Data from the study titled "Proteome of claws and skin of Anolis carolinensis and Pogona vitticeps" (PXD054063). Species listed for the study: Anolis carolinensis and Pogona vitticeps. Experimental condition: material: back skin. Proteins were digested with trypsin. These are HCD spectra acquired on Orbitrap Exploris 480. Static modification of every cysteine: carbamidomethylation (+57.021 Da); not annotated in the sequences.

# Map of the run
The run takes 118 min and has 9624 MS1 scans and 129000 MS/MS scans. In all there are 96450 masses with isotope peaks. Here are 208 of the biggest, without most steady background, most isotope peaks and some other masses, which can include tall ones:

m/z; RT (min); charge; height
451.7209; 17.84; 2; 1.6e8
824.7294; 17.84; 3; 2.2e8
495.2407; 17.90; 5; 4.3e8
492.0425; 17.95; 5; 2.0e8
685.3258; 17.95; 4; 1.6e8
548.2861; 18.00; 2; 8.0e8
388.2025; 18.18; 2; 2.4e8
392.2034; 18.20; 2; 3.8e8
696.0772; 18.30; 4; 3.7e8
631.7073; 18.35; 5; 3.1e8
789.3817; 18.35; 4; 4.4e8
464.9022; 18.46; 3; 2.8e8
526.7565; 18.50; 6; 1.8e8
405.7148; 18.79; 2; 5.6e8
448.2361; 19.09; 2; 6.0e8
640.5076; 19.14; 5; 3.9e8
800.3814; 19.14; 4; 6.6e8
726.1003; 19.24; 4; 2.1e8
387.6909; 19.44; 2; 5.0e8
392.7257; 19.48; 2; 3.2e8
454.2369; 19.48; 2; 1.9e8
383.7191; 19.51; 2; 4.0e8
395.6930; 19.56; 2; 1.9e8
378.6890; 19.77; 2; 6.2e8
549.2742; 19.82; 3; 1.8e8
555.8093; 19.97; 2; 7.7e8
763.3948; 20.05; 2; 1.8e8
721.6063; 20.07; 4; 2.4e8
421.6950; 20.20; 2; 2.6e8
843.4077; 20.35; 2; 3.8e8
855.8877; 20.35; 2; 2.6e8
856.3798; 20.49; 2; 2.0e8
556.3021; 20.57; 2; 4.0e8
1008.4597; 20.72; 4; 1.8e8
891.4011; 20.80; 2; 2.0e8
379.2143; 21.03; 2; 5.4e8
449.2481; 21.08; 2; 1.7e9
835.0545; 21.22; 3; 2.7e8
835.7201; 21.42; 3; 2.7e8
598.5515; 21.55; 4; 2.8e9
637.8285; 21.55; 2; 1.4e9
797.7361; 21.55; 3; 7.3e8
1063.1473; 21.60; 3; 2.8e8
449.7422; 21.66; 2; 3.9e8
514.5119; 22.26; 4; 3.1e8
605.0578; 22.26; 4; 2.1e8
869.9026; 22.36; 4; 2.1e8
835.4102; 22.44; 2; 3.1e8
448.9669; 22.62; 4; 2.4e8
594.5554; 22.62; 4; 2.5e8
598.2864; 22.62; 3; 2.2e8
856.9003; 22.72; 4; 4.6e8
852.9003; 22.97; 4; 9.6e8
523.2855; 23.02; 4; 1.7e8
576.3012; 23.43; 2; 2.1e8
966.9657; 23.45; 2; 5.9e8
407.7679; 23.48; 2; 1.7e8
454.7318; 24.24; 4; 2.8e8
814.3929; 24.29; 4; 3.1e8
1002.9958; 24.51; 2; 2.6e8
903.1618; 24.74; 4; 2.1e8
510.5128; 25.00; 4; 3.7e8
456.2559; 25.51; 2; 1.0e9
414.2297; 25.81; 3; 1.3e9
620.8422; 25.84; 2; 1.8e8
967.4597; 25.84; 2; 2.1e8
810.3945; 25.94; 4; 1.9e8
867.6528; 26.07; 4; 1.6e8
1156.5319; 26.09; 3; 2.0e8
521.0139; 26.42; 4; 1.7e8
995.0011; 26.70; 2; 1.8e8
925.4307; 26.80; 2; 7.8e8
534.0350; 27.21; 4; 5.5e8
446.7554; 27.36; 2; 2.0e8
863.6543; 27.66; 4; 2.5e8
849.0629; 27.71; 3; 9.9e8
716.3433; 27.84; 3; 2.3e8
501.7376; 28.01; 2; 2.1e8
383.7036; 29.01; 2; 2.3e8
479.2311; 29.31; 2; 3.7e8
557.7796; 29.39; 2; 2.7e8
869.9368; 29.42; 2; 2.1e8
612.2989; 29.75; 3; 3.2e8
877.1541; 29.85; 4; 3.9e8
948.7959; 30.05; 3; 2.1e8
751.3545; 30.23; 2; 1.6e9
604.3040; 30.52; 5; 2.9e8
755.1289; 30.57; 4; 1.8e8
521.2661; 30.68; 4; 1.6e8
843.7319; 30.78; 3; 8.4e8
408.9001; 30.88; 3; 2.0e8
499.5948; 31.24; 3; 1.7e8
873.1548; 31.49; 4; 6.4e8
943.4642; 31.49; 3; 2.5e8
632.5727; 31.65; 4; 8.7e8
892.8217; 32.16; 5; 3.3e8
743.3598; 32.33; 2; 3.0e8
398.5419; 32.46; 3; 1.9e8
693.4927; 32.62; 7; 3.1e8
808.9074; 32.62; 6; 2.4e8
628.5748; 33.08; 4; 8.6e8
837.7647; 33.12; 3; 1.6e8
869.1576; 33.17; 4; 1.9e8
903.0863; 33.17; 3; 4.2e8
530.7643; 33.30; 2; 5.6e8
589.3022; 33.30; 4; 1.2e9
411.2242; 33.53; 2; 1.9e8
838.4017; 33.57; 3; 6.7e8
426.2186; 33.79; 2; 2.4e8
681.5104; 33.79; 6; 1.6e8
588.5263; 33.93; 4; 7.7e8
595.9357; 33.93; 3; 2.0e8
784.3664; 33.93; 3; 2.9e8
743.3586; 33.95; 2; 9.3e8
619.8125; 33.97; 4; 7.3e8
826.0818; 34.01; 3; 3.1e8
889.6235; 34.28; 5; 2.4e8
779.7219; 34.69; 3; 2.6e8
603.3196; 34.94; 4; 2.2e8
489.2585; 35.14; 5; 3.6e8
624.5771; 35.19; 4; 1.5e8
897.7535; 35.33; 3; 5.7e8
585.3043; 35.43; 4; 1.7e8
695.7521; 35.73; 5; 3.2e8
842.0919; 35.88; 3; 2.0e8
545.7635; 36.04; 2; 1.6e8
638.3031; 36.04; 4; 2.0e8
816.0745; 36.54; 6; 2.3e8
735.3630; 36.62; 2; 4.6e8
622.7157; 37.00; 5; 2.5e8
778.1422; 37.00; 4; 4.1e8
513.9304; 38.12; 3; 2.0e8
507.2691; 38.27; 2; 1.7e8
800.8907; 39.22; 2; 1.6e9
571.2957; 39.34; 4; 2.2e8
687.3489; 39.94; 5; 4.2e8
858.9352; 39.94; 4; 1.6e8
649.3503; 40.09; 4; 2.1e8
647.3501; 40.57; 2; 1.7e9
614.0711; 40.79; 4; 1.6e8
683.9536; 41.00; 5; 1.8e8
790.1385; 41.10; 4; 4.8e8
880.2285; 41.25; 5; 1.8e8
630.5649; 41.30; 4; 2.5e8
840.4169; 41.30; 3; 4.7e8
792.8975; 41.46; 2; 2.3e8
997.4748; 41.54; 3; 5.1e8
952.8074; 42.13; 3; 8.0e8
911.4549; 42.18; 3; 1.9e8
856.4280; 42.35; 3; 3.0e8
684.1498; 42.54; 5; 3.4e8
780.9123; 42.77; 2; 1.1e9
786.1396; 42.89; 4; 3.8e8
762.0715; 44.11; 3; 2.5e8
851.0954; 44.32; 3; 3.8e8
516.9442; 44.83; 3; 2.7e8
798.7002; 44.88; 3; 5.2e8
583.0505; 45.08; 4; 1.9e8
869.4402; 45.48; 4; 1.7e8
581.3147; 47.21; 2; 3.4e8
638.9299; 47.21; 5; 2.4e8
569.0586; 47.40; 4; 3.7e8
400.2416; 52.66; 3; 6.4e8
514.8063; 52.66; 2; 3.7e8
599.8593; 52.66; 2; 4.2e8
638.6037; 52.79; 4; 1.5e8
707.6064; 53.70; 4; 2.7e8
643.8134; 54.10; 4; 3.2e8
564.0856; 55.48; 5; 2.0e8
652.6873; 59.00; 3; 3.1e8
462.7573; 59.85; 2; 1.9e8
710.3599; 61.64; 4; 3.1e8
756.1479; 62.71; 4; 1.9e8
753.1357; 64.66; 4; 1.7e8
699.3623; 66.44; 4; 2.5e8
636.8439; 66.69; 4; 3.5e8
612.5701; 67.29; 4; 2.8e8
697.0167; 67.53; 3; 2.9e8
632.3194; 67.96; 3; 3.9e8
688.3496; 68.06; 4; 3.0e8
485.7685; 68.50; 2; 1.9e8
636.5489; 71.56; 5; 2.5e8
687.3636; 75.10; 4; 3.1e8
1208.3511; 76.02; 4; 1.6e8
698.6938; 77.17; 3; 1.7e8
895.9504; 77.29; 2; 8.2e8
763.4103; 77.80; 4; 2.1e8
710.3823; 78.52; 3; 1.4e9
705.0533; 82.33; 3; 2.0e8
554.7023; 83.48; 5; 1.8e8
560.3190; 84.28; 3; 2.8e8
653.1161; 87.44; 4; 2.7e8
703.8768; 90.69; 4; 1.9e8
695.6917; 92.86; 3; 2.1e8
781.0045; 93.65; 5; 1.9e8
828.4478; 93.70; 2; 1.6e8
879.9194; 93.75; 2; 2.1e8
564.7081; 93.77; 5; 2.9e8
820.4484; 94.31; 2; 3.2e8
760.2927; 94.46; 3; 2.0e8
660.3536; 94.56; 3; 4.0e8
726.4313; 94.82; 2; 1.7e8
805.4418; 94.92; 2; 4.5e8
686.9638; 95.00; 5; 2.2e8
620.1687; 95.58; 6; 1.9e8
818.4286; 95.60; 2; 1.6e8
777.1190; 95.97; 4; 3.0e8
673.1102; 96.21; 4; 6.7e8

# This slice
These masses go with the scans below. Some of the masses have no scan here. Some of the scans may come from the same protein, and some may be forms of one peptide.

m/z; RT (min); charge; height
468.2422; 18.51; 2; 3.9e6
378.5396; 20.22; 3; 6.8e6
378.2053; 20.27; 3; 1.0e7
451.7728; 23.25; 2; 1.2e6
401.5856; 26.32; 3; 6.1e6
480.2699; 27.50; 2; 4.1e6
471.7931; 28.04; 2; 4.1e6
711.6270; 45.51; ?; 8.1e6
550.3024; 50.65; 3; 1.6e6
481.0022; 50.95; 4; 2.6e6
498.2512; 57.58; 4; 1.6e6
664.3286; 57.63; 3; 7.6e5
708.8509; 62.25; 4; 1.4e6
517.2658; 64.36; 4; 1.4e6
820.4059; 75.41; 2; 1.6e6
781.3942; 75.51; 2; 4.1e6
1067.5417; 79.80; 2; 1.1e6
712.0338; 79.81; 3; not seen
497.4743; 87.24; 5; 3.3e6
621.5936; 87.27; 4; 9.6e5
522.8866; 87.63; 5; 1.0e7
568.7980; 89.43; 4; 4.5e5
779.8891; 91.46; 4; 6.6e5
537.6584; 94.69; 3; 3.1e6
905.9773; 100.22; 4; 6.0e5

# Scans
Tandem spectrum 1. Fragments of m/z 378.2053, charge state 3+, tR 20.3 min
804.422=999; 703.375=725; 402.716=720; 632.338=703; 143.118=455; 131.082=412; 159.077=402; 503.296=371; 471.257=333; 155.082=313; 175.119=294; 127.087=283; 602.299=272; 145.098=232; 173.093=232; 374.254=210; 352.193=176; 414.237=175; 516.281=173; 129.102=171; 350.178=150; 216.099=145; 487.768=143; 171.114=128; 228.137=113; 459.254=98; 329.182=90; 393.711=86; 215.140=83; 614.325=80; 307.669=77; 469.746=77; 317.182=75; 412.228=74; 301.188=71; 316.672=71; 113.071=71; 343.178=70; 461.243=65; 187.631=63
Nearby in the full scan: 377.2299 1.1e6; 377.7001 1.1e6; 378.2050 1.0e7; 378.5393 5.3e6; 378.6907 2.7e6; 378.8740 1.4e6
Matches:
#1 TGGITAEEAKR (prob. 0.99)
Ions assigned: y1 (175.119), y3 (374.254), y3(2+) (187.631), y4 (503.296), y5 (632.338), y5(2+) (316.672), y6 (703.375), y6(2+) (352.193), y7 (804.422), y7(2+) (402.716), y8(2+) (459.254), y9(2+) (487.768), y10(2+) (516.281), b2 (159.077), b3 (216.099), b4 (329.182), y5-H2O (614.325), y5-H2O(2+) (307.669), y7-H2O(2+) (393.711), a2 (131.082), a4 (301.188), internal GI-CO (143.118), internal TA-CO (145.098), internal TA-H2O (155.082), internal GI (171.114), internal TA (173.093), internal IT (215.140), internal GGI (228.137)

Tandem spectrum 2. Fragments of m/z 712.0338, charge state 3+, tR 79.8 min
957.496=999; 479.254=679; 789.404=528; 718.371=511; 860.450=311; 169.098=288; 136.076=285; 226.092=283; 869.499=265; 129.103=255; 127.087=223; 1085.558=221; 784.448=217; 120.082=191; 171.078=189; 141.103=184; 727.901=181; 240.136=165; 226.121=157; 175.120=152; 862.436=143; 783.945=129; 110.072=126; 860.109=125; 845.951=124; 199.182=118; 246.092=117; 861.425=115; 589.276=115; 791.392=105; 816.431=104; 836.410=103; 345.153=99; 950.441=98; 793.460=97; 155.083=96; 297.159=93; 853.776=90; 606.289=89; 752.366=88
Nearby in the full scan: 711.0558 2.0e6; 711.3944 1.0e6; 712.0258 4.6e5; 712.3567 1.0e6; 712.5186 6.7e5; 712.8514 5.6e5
Matches:
#1 SGYNLAVMNVGAPAAGMNAAVR (prob. 0.90)
Ions assigned: y1 (175.120), y7 (718.371), y8 (789.404), y9 (860.450), y10 (957.496), y10(2+) (479.254), y12 (1085.558), b6 (606.289), b8 (836.410), b9 (950.441), b6-NH3 (589.276), internal AP-CO (141.103), internal AP (169.098), internal GAP (226.121), internal APA (240.136), internal MN (246.092), internal GAPA (297.159), Imm-Y (136.076)

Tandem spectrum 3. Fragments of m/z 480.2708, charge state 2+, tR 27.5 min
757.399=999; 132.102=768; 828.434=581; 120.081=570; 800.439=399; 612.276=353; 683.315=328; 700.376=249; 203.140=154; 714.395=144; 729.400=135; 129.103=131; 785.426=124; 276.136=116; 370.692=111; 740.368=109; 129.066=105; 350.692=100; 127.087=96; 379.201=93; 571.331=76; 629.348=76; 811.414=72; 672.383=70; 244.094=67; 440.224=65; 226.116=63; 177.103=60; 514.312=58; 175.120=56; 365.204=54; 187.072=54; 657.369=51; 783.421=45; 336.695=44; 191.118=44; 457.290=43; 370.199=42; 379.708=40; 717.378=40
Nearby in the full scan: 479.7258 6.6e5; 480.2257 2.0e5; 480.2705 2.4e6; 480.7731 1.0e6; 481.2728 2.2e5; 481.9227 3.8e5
Matches:
#1 K[+43.0058]RVSGEGAL (prob. 0.85)
#2 another sequence or form (prob. 0.15)
Ions assigned: y1 (132.102), y2 (203.140), b4 (514.312), b5 (571.331), b6 (700.376), b6(2+) (350.692), b7 (757.399), b7(2+) (379.201), b8 (828.434), b7-NH3 (740.368), b7-H2O(2+) (370.199), b7-NH3(2+) (370.692), b8-NH3 (811.414), a6 (672.383), a7 (729.400), a8 (800.439), internal GA (129.066), internal GE (187.072), internal GEG (244.094)

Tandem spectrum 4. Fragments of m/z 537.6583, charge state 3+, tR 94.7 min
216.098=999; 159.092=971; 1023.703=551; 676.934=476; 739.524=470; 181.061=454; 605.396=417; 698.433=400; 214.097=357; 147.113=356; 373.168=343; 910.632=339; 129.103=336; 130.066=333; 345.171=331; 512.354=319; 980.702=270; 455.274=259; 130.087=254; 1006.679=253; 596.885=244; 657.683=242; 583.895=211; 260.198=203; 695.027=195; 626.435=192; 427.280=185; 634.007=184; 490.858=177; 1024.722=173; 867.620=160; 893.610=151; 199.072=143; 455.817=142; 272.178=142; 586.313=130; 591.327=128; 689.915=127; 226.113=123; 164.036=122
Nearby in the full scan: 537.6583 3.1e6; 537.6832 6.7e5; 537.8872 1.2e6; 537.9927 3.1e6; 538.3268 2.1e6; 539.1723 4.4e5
Matches:
#1 SQWWLK[+43.0058]LRPILK (prob. 0.90)
Ions assigned: y1 (147.113), y2 (260.198), y5 (626.435), y6 (739.524), y7 (910.632), y7(2+) (455.817), y8 (1023.703), y8(2+) (512.354), y9(2+) (605.396), y10(2+) (698.433), b2 (216.098), y1-H2O (129.103), y1-NH3 (130.087), y8-NH3 (1006.679), y9-NH3(2+) (596.885), y10-NH3(2+) (689.915), b2-NH3 (199.072), internal WW-CO (345.171), internal WW (373.168), Imm-W (159.092)

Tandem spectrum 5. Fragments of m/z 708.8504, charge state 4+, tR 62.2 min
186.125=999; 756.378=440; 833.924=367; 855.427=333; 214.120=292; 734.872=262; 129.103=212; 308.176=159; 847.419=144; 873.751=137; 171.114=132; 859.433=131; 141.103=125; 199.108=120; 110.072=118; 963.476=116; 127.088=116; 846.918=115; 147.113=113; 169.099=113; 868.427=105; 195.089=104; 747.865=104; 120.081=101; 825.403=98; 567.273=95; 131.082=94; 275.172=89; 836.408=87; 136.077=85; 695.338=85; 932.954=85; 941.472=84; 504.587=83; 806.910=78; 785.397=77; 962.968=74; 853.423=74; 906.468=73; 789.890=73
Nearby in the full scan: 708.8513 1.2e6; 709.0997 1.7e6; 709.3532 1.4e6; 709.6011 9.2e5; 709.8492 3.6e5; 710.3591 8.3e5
Matches: unassigned

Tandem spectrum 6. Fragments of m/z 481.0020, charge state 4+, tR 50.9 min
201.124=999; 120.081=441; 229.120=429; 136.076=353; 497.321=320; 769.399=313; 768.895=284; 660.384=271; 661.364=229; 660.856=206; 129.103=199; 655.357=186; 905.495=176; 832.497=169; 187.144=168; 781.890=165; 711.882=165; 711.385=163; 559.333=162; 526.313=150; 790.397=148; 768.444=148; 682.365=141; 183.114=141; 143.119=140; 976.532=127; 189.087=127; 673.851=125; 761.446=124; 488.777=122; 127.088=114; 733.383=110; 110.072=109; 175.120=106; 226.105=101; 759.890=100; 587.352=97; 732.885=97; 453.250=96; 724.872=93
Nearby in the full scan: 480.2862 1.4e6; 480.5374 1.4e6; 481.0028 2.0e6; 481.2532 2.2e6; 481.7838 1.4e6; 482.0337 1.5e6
Matches:
#1 IDLDTSEK[+43.0058]AHLEHITR (prob. 0.75)
#2 another sequence or form (prob. 0.25)
Ions assigned: y1 (175.120), y4 (526.313), y5 (655.357), y6 (768.444), y7 (905.495), y7(2+) (453.250), y8 (976.532), y8(2+) (488.777), y11(2+) (682.365), y12(2+) (732.885), y13(2+) (790.397), b2 (229.120), y11-NH3(2+) (673.851), y13-NH3(2+) (781.890), a2 (201.124), internal TS (189.087), Imm-H (110.072), y12(2+) M+1 (733.383)

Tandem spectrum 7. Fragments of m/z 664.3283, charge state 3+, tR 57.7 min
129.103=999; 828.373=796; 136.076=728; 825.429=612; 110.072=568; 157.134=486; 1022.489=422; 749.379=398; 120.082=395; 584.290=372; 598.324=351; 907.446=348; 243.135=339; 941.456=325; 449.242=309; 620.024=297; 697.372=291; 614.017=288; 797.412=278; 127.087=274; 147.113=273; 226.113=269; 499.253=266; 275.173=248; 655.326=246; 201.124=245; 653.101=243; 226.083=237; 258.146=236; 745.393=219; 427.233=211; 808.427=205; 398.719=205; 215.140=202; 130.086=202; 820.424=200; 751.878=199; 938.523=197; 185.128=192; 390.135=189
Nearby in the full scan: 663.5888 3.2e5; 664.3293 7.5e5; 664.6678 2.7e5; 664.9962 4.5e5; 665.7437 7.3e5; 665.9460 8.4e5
Matches:
#1 HGRIFAN[+0.9840]TADSACLLGMR (prob. 0.60)
#2 HGRIFANTADSACLLGMR as its M+1 isotope (prob. 0.30)
Deamidation and a 13C precursor both add about 1 Da.
Ions assigned for the first candidate: y6 (749.379), y7 (820.424), y8 (907.446), y9 (1022.489), b7 (797.412), Imm-H (110.072), Imm-F (120.082)

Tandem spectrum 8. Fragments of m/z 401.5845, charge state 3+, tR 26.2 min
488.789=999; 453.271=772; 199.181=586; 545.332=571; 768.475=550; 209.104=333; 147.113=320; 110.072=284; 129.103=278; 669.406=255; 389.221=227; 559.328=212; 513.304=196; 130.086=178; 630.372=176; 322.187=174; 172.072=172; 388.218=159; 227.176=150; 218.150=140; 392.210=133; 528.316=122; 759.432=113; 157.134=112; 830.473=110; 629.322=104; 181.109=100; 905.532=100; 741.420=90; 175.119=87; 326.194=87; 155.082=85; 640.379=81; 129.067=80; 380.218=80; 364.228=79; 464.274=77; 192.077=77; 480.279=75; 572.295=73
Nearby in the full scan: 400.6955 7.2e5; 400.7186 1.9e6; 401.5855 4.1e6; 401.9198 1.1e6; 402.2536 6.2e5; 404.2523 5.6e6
Matches:
#1 ILAHVRPPTAK (prob. 0.99)
Ions assigned: y1 (147.113), y2 (218.150), y5 (513.304), y6 (669.406), y7 (768.475), y8 (905.532), y8(2+) (453.271), y9(2+) (488.789), y9(3+) (326.194), y10(2+) (545.332), b2 (227.176), y1-H2O (129.103), y1-NH3 (130.086), y9-NH3(2+) (480.279), a2 (199.181), internal AH-CO (181.109), internal AH (209.104), internal LAH (322.187), internal AHVR (464.274), Imm-H (110.072)

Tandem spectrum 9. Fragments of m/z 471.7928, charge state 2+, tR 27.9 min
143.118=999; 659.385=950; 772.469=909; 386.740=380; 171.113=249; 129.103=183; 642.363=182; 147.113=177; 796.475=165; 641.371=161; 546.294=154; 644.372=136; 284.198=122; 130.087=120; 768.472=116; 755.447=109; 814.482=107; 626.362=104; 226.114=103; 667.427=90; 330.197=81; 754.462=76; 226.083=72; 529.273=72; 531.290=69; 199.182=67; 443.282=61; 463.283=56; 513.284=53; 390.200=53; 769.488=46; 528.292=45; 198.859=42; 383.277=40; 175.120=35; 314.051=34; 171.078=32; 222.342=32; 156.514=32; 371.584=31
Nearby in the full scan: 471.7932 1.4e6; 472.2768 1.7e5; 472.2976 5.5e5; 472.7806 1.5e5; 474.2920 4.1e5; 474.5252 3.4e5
Matches:
#1 GLILRNEK (prob. 0.98)
Ions assigned: y1 (147.113), y3 (390.200), y4 (546.294), y5 (659.385), y5(2+) (330.197), y6 (772.469), y6(2+) (386.740), y7(2+) (443.282), b2 (171.113), b3 (284.198), b6 (667.427), b7 (796.475), y1-H2O (129.103), y1-NH3 (130.087), y4-H2O (528.292), y4-NH3 (529.273), y5-H2O (641.371), y5-NH3 (642.363), y6-H2O (754.462), y6-NH3 (755.447), a2 (143.118), a7 (768.472), parent-NH3(2+) (463.283), internal ILR (383.277)

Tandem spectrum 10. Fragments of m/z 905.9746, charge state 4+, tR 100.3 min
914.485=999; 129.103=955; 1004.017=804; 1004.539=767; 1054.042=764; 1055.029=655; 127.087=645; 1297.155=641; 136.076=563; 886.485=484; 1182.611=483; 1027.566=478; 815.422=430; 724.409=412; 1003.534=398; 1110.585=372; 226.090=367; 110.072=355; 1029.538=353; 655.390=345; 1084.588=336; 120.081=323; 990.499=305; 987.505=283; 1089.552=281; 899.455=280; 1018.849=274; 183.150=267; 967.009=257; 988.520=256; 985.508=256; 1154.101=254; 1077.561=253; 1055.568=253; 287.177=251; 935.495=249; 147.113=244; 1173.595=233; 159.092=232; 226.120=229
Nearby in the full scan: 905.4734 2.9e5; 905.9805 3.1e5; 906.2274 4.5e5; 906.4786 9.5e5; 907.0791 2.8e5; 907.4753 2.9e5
Matches:
#1 RGITNLCVIGGDGSLTGADTFRAEWSGLLQDLVK as its M+1 isotope (prob. 0.90)
Ions assigned: y1 (147.113), y18(2+) (1003.534), y19(2+) (1054.042), y20(2+) (1110.585), y21(2+) (1154.101), y22(2+) (1182.611), y25(2+) (1297.155), b6 (655.390), b7 (815.422), b8 (914.485), b9 (1027.566), b10 (1084.588), y1-H2O (129.103), y22-H2O(2+) (1173.595), a8 (886.485), Imm-F (120.081), Imm-W (159.092)

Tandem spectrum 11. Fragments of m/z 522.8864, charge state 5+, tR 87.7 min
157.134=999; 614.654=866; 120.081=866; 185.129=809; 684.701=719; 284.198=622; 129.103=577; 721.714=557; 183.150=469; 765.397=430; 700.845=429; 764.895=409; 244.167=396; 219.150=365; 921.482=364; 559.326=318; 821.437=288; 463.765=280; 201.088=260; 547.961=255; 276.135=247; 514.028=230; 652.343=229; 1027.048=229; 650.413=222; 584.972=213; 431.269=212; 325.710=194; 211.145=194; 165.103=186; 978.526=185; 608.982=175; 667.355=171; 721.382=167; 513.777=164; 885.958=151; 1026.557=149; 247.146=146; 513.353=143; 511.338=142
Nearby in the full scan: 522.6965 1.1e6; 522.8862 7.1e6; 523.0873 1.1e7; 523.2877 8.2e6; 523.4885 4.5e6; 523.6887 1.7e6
Matches:
#1 ALVFQPLAELKEETDFEHRIPK (prob. 0.99)
Ions assigned: y2 (244.167), y4 (513.353), y5 (650.413), y5(2+) (325.710), y7(2+) (463.765), y11(2+) (700.845), y12(2+) (764.895), y13(2+) (821.437), y13(3+) (547.961), y14(2+) (885.958), y15(2+) (921.482), y15(3+) (614.654), y16(3+) (652.343), y17(3+) (684.701), b2 (185.129), b3 (284.198), b4 (431.269), b5 (559.326), y1-H2O (129.103), a2 (157.134), internal PL-CO (183.150), internal AE (201.088), internal PL (211.145), internal VF-CO (219.150), internal VF (247.146), internal FQ (276.135), Imm-F (120.081), y12(2+) M+1 (765.397)

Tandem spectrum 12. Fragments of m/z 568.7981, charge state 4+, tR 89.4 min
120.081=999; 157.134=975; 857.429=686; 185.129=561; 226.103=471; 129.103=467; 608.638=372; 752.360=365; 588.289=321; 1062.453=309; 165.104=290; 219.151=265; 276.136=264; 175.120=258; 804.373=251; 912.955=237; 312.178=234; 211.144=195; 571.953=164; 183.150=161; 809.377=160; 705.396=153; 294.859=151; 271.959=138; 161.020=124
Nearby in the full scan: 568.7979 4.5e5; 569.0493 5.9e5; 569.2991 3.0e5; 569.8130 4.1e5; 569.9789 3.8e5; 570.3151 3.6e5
Against scan 11, the neutral mass is about 338.23 Da lighter. Recurring here: scan 11's b2. Moved by the same mass, divided by the ion's charge: scan 11's y4 to 175.120 (y1 here), y5 to 312.178 (y2 here), y15(2+) to 752.360 (y12(2+) here), y17(3+) to 571.953 (y14(3+) here).
Matches:
#1 ALVFQPLAELKEETDFEHR (prob. 0.90)
Ions assigned: y1 (175.120), y2 (312.178), y4 (588.289), y6 (804.373), y8 (1062.453), y12(2+) (752.360), y14(2+) (857.429), y14(3+) (571.953), b2 (185.129), y15-NH3(2+) (912.955), a2 (157.134), internal PL-CO (183.150), internal PL (211.144), internal FQ (276.136), Imm-F (120.081)

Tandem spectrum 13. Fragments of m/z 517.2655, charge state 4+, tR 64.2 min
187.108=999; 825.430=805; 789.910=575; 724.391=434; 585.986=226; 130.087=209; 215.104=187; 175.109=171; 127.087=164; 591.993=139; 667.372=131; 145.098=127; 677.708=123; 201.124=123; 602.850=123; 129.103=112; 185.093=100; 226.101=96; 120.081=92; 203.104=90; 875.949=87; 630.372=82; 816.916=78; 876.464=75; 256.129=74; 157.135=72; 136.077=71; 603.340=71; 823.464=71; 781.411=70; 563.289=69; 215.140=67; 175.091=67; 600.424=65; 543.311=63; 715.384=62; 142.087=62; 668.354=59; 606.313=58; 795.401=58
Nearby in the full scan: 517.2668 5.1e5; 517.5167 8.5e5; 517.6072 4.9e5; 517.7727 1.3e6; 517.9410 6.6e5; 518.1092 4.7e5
Matches:
#1 DVTTAMNEGRFDEALKLR (prob. 0.90)
Ions assigned: y5 (600.424), y10(2+) (602.850), y11(2+) (667.372), y12(2+) (724.391), y13(2+) (789.910), y14(2+) (825.430), y15(2+) (875.949), b2 (215.104), y12-H2O(2+) (715.384), y14-NH3(2+) (816.916), a2 (187.108), internal TT-CO (175.109), internal TT-H2O (185.093), internal VT (201.124), internal TT (203.104), Imm-F (120.081)

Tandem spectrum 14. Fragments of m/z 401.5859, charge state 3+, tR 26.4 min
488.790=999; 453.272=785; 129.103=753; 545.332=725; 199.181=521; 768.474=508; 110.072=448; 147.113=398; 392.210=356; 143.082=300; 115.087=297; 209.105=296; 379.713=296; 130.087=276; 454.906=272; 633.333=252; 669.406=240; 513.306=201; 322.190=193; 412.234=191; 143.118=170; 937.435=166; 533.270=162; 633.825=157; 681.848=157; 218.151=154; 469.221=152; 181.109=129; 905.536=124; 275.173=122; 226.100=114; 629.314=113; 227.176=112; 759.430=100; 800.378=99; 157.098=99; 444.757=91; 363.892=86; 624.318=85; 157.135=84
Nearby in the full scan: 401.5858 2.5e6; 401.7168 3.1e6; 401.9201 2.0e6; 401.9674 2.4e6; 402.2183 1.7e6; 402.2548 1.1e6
The same precursor as scan 8 and at about the same time. The peaks in common include that scan's y2, y5, y6, y7, y8, y8(2+), y9(2+) and y10(2+).
Matches:
#1 ILAHVRPPTAK (prob. 0.99)
Ions assigned: y1 (147.113), y2 (218.151), y5 (513.306), y6 (669.406), y7 (768.474), y8 (905.536), y8(2+) (453.272), y9(2+) (488.790), y10(2+) (545.332), y10(3+) (363.892), b2 (227.176), y1-H2O (129.103), y1-NH3 (130.087), y8-NH3(2+) (444.757), a2 (199.181), internal AH-CO (181.109), internal AH (209.105), internal LAH (322.190), Imm-H (110.072)
Further peaks fit a co-eluting peptide: AAVPSIKHCLDHGAK, 4+, precursor 401.72. Ions: b2 (143.082), y3 (275.173), y4 (412.234), y7 (800.378), y8 (937.435)

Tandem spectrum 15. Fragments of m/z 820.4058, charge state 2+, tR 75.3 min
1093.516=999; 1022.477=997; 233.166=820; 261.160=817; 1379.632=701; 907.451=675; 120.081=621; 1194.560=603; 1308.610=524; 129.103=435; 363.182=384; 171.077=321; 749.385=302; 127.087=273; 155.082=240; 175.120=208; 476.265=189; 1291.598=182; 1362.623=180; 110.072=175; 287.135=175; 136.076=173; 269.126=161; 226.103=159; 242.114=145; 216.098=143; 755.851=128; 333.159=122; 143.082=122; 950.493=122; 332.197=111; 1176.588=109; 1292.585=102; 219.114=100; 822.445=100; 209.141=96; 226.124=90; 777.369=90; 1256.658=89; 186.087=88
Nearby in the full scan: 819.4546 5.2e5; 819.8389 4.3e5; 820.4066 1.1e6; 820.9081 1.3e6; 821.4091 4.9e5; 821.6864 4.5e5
Matches:
#1 IFANTADSACLLGMR (prob. 0.99)
Ions assigned: y1 (175.120), y3 (363.182), y4 (476.265), y6 (749.385), y8 (907.451), y9 (1022.477), y10 (1093.516), y11 (1194.560), y12 (1308.610), y13 (1379.632), b2 (261.160), b3 (332.197), y13-NH3 (1362.623), a2 (233.166), internal AN (186.087), internal NT (216.098), internal FA (219.114), internal ANT-H2O (269.126), internal ANT (287.135), internal FAN (333.159), Imm-F (120.081)

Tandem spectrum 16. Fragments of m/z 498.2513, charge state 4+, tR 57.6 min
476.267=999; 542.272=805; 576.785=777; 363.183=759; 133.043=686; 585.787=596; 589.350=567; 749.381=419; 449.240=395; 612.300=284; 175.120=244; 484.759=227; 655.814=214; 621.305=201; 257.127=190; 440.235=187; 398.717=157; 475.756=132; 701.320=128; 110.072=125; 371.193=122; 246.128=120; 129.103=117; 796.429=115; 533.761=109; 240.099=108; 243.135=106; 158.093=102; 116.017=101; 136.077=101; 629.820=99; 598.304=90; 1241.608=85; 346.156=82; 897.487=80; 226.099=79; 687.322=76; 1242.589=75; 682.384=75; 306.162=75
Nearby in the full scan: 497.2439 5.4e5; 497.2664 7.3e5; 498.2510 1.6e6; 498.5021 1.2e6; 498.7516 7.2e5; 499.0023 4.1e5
Relative to scan 15, this peptide measures about 350.18 Da heavier. The peaks in common include scan 15's y1, y3, y4 and y6. Shifted by that mass: scan 15's b3 to 682.384 (b6 here).
Matches:
#1 HGRIFANTADSACLLGMR (prob. 0.99)
Ions assigned: y1 (175.120), y2 (306.162), y3 (363.183), y4 (476.267), y5 (589.350), y6 (749.381), b6 (682.384), b7 (796.429), b7(2+) (398.717), b8 (897.487), b8(2+) (449.240), b9(2+) (484.759), b10(2+) (542.272), b11(2+) (585.787), b12 (1241.608), b12(2+) (621.305), b13(2+) (701.320), y1-NH3 (158.093), y3-NH3 (346.156), b8-H2O(2+) (440.235), b9-H2O(2+) (475.756), b10-NH3(2+) (533.761), b11-H2O(2+) (576.785), b12-H2O(2+) (612.300), Imm-H (110.072), Imm-C(cam) (133.043)

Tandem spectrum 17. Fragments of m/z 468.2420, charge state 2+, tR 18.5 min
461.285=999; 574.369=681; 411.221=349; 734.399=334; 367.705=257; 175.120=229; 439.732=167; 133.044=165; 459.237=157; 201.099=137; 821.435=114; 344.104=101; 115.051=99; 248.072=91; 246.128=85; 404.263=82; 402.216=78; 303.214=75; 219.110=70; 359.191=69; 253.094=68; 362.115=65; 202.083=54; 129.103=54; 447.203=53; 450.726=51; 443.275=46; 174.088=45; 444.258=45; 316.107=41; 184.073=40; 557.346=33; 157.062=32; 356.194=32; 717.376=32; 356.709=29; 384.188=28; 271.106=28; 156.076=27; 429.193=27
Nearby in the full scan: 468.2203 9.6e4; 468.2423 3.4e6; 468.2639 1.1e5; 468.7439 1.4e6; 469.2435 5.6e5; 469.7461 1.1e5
Matches:
#1 GGSCLGTKR (prob. 0.99)
Ions assigned: y1 (175.120), y2 (303.214), y3 (404.263), y4 (461.285), y5 (574.369), y6 (734.399), y6(2+) (367.705), y7 (821.435), y7(2+) (411.221), y8(2+) (439.732), b2 (115.051), b3 (202.083), b4 (362.115), y4-H2O (443.275), y4-NH3 (444.258), y5-NH3 (557.346), y6-NH3 (717.376), y6-NH3(2+) (359.191), y7-H2O(2+) (402.216), b3-H2O (184.073), b4-H2O (344.104), a3 (174.088), parent-H2O(2+) (459.237), internal SC (248.072), Imm-C(cam) (133.044)

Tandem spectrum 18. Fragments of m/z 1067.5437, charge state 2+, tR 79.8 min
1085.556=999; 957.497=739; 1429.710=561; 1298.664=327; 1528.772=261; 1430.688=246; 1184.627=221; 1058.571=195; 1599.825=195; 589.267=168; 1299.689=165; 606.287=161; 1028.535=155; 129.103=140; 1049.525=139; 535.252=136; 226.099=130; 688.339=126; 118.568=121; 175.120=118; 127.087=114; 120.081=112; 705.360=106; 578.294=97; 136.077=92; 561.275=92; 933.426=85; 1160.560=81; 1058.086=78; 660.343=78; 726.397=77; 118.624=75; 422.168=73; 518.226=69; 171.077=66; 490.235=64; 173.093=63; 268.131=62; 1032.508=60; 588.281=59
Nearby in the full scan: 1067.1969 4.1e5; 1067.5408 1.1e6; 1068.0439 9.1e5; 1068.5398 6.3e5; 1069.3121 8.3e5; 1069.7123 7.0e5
Same neutral mass as scan 2, at another charge and at about the same time. The peaks in common include scan 2's b6, y1, y10 and y12.
Matches:
#1 SGYNLAVMNVGAPAAGMNAAVR (prob. 0.90)
Ions assigned: y1 (175.120), y10 (957.497), y11 (1028.535), y12 (1085.556), y13 (1184.627), y14 (1298.664), y15 (1429.710), y16 (1528.772), y17 (1599.825), b4 (422.168), b5 (535.252), b6 (606.287), b7 (705.360), b5-NH3 (518.226), b6-H2O (588.281), b6-NH3 (589.267), b7-NH3 (688.339), b9-NH3 (933.426), a6 (578.294), Imm-Y (136.077)

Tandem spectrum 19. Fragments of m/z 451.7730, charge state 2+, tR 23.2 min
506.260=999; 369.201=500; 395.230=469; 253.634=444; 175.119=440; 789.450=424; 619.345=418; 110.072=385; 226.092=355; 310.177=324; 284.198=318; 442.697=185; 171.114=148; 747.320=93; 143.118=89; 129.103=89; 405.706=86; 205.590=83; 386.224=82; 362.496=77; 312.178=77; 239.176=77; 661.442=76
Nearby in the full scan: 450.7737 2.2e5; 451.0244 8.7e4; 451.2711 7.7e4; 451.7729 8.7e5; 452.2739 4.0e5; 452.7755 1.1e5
Matches:
#1 IGLIHGHR (prob. 0.99)
Ions assigned: y1 (175.119), y2 (312.178), y3 (369.201), y4 (506.260), y4(2+) (253.634), y5 (619.345), y5(2+) (310.177), y7 (789.450), y7(2+) (395.230), b2 (171.114), b3 (284.198), a2 (143.118), Imm-H (110.072)

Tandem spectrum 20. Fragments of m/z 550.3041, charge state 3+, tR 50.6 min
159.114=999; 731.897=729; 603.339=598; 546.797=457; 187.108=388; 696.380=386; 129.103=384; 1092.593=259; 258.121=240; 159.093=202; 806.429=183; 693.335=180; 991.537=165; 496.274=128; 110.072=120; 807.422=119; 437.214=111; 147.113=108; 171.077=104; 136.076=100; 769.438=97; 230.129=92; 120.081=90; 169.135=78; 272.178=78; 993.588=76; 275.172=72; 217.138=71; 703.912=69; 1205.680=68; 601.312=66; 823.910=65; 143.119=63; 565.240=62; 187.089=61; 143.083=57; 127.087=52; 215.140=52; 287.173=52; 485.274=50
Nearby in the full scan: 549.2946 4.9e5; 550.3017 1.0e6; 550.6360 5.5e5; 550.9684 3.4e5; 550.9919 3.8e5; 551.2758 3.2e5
Matches:
#1 SVAWITGKIKECTR (prob. 0.99)
Ions assigned: y4 (565.240), y5 (693.335), y6 (806.429), y8 (991.537), y8(2+) (496.274), y9 (1092.593), y9(2+) (546.797), y10 (1205.680), y10(2+) (603.339), y11(2+) (696.380), y12(2+) (731.897), b2 (187.108), a2 (159.114), internal IT (215.140), internal TGK (287.173), Imm-W (159.093)

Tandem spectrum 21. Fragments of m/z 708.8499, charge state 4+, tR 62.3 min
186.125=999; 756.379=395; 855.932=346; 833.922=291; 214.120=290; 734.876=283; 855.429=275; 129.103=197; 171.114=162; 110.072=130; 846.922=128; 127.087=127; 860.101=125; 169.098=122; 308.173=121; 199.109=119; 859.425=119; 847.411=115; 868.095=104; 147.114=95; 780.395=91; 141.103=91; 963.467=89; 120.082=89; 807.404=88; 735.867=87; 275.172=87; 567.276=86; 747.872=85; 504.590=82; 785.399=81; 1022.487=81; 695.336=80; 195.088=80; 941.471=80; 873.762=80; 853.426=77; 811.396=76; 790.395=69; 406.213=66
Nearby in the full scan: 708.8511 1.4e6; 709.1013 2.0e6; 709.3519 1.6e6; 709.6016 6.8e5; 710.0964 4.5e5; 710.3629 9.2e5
Matches: no reliable match

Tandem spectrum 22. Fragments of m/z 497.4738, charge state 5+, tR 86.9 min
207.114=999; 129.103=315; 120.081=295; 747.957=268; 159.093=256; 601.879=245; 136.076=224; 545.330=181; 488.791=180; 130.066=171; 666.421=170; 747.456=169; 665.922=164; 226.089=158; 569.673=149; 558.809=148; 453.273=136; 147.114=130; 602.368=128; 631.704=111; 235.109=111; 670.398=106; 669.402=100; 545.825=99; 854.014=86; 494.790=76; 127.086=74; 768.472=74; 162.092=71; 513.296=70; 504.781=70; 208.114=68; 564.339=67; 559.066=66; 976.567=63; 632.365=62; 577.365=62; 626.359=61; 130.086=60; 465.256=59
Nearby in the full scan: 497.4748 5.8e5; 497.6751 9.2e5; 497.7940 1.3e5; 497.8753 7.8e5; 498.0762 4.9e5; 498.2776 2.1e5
Compared with scan 14, the neutral mass is about 1280.60 Da heavier. Recurring here: that scan's y1, y5, y6, y7, y8(2+), y9(2+) and y10(2+).
Matches:
#1 SFQNNWNVYKILAHVRPPTAK (prob. 0.99)
Ions assigned: y1 (147.114), y5 (513.296), y6 (669.402), y7 (768.472), y8(2+) (453.273), y9 (976.567), y9(2+) (488.791), y10(2+) (545.330), y11(2+) (601.879), y12(2+) (665.922), y13(2+) (747.456), y15(2+) (854.014), y15(3+) (569.673), y16(3+) (631.704), b2 (235.109), y1-H2O (129.103), y1-NH3 (130.086), a2 (207.114), Imm-F (120.081), Imm-Y (136.076), Imm-W (159.093), y12(2+) M+1 (666.421), y13(2+) M+1 (747.957)

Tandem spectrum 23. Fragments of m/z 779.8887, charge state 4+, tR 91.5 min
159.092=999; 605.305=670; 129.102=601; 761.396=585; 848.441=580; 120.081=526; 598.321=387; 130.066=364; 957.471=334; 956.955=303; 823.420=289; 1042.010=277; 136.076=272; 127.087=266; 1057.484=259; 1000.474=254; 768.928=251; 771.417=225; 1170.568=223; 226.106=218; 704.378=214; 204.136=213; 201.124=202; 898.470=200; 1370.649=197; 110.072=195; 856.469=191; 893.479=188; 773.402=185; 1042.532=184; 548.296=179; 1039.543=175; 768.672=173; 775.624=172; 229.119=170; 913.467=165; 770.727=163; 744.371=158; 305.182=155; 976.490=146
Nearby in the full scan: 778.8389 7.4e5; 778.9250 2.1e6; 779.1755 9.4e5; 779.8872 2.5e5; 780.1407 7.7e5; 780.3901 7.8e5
Matches:
#1 MLAVHDGFEGLAEGKVEEIGWSGVGGWTGK (prob. 0.90)
Ions assigned: y2 (204.136), y3 (305.182), y5 (548.296), y6 (605.305), y7 (704.378), y8 (761.396), y9 (848.441), b9 (1000.474), b10 (1057.484), b11 (1170.568), b13 (1370.649), b18(2+) (956.955), b20(2+) (1042.010), y1-H2O (129.102), y8-NH3 (744.371), parent-NH3(4+) (775.624), internal VE-CO (201.124), internal VE (229.119), Imm-H (110.072), Imm-F (120.081), Imm-W (159.092)

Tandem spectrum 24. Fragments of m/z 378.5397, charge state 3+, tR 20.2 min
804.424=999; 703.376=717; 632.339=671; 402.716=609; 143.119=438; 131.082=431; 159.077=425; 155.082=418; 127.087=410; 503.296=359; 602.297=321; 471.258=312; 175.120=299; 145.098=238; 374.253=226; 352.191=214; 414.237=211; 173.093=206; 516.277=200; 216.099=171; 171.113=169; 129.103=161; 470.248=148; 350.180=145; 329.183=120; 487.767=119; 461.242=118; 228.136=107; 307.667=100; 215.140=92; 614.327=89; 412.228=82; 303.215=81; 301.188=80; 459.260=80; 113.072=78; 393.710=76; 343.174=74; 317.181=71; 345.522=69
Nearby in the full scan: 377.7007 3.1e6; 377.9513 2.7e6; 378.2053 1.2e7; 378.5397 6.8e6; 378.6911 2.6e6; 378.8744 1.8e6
Matches:
#1 TGGITAEEAKR as its M+1 isotope (prob. 0.99)
Ions assigned: y1 (175.120), y2 (303.215), y3 (374.253), y4 (503.296), y5 (632.339), y6 (703.376), y6(2+) (352.191), y7 (804.424), y7(2+) (402.716), y8(2+) (459.260), y9(2+) (487.767), y10(2+) (516.277), b2 (159.077), b3 (216.099), b4 (329.183), y5-H2O (614.327), y5-H2O(2+) (307.667), y7-H2O(2+) (393.710), a2 (131.082), a4 (301.188), internal GI-CO (143.119), internal TA-CO (145.098), internal TA-H2O (155.082), internal GI (171.113), internal TA (173.093), internal IT (215.140), internal GGI (228.136)

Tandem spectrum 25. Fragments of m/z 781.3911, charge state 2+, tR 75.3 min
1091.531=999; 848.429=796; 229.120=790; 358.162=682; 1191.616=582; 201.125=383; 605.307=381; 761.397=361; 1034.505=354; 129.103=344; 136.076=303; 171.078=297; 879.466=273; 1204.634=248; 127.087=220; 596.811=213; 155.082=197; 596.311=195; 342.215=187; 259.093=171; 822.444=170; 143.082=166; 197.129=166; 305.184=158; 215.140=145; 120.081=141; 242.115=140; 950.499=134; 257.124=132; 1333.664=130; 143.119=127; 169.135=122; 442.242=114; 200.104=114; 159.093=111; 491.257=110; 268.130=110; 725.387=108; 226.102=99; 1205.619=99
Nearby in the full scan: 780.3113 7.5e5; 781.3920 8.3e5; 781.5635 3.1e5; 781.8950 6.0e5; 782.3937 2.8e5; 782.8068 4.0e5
Compared with scan 23, the neutral mass is about 1554.76 Da lighter. Shared peaks include that scan's y3, y6, y8 and y9.
Matches:
#1 VEEIGWSGVGGWTGK (prob. 0.99)
Ions assigned: y3 (305.184), y4 (491.257), y6 (605.307), y8 (761.397), y9 (848.429), y10 (1034.505), y11 (1091.531), y13 (1333.664), b2 (229.120), b3 (358.162), y1-H2O (129.103), a2 (201.125), internal EE (259.093), Imm-W (159.093)

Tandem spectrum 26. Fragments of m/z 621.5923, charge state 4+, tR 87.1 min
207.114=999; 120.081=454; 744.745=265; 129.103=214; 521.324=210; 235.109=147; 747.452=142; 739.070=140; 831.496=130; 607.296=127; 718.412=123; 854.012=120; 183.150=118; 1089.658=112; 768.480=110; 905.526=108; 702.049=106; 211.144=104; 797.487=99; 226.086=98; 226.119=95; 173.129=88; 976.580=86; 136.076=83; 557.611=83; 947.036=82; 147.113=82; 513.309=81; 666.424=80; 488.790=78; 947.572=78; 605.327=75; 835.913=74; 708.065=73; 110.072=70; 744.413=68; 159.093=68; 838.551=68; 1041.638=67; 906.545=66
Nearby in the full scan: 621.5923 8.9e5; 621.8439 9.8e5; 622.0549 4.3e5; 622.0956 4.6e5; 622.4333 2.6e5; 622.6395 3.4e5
Same neutral mass as scan 22, in a different charge state and at about the same time. Shared peaks include scan 22's b2, y1, y5, y7, y9, y9(2+), y13(2+) and y15(2+).
Matches:
#1 SFQNNWNVYKILAHVRPPTAK (prob. 0.99)
Ions assigned: y1 (147.113), y5 (513.309), y7 (768.480), y8 (905.526), y9 (976.580), y9(2+) (488.790), y10 (1089.658), y13(2+) (747.452), y15(2+) (854.012), y16(2+) (947.036), b2 (235.109), y1-H2O (129.103), a2 (207.114), Imm-H (110.072), Imm-F (120.081), Imm-Y (136.076), Imm-W (159.093)

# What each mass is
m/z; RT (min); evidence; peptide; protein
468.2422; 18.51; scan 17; GGSCLGTKR; ATP-dependent 6-phosphofructokinase (A0ABM5FPD7)
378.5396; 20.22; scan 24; TGGITAEEAKR as its M+1 isotope; ATP-dependent 6-phosphofructokinase (A0ABM5FPD7)
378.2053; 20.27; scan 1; TGGITAEEAKR; ATP-dependent 6-phosphofructokinase (A0ABM5FPD7)
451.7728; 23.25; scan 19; IGLIHGHR; ATP-dependent 6-phosphofructokinase (A0ABM5FPD7)
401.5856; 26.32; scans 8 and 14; ILAHVRPPTAK; ATP-dependent 6-phosphofructokinase (A0ABM5FPD7)
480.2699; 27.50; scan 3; K[+43.0058]RVSGEGAL; ATP-dependent 6-phosphofructokinase (A0ABM5FPD7)
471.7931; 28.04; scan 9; GLILRNEK; ATP-dependent 6-phosphofructokinase (A0ABM5FPD7)
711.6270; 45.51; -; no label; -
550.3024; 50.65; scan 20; SVAWITGKIKECTR; ATP-dependent 6-phosphofructokinase (A0ABM5FPD7)
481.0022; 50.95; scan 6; IDLDTSEK[+43.0058]AHLEHITR (uncertain); ATP-dependent 6-phosphofructokinase (A0ABM5FPD7), if the peptide is right
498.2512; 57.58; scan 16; HGRIFANTADSACLLGMR; ATP-dependent 6-phosphofructokinase (A0ABM5FPD7)
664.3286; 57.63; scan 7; HGRIFAN[+0.9840]TADSACLLGMR (uncertain); ATP-dependent 6-phosphofructokinase (A0ABM5FPD7)
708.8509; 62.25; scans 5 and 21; no label; -
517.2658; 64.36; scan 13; DVTTAMNEGRFDEALKLR; ATP-dependent 6-phosphofructokinase (A0ABM5FPD7)
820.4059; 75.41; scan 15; IFANTADSACLLGMR; ATP-dependent 6-phosphofructokinase (A0ABM5FPD7)
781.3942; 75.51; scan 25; VEEIGWSGVGGWTGK; ATP-dependent 6-phosphofructokinase (A0ABM5FPD7)
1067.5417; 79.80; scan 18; SGYNLAVMNVGAPAAGMNAAVR; ATP-dependent 6-phosphofructokinase (A0ABM5FPD7)
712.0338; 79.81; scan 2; SGYNLAVMNVGAPAAGMNAAVR; ATP-dependent 6-phosphofructokinase (A0ABM5FPD7)
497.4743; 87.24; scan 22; SFQNNWNVYKILAHVRPPTAK; ATP-dependent 6-phosphofructokinase (A0ABM5FPD7)
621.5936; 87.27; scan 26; SFQNNWNVYKILAHVRPPTAK; ATP-dependent 6-phosphofructokinase (A0ABM5FPD7)
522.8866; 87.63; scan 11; ALVFQPLAELKEETDFEHRIPK; ATP-dependent 6-phosphofructokinase (A0ABM5FPD7)
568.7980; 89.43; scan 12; ALVFQPLAELKEETDFEHR; ATP-dependent 6-phosphofructokinase (A0ABM5FPD7)
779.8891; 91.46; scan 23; MLAVHDGFEGLAEGKVEEIGWSGVGGWTGK; ATP-dependent 6-phosphofructokinase (A0ABM5FPD7)
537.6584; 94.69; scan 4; SQWWLK[+43.0058]LRPILK; ATP-dependent 6-phosphofructokinase (A0ABM5FPD7)
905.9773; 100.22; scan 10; RGITNLCVIGGDGSLTGADTFRAEWSGLLQDLVK as its M+1 isotope; ATP-dependent 6-phosphofructokinase (A0ABM5FPD7)

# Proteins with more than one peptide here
- Scans 1, 2, 3, 4, 7, 8, 9, 10, 11, 12, 13, 14, 15, 16, 17, 18, 19, 20, 22, 23, 24, 25 and 26: 18 peptides of ATP-dependent 6-phosphofructokinase (LOC110071755, A0ABM5FPD7). These scans cover residues 157-201, 406-423, 426-468, 473-519, 671-678, 731-762, 765-798 and 821-829 of its 829 residues. Scan 6 may belong here too.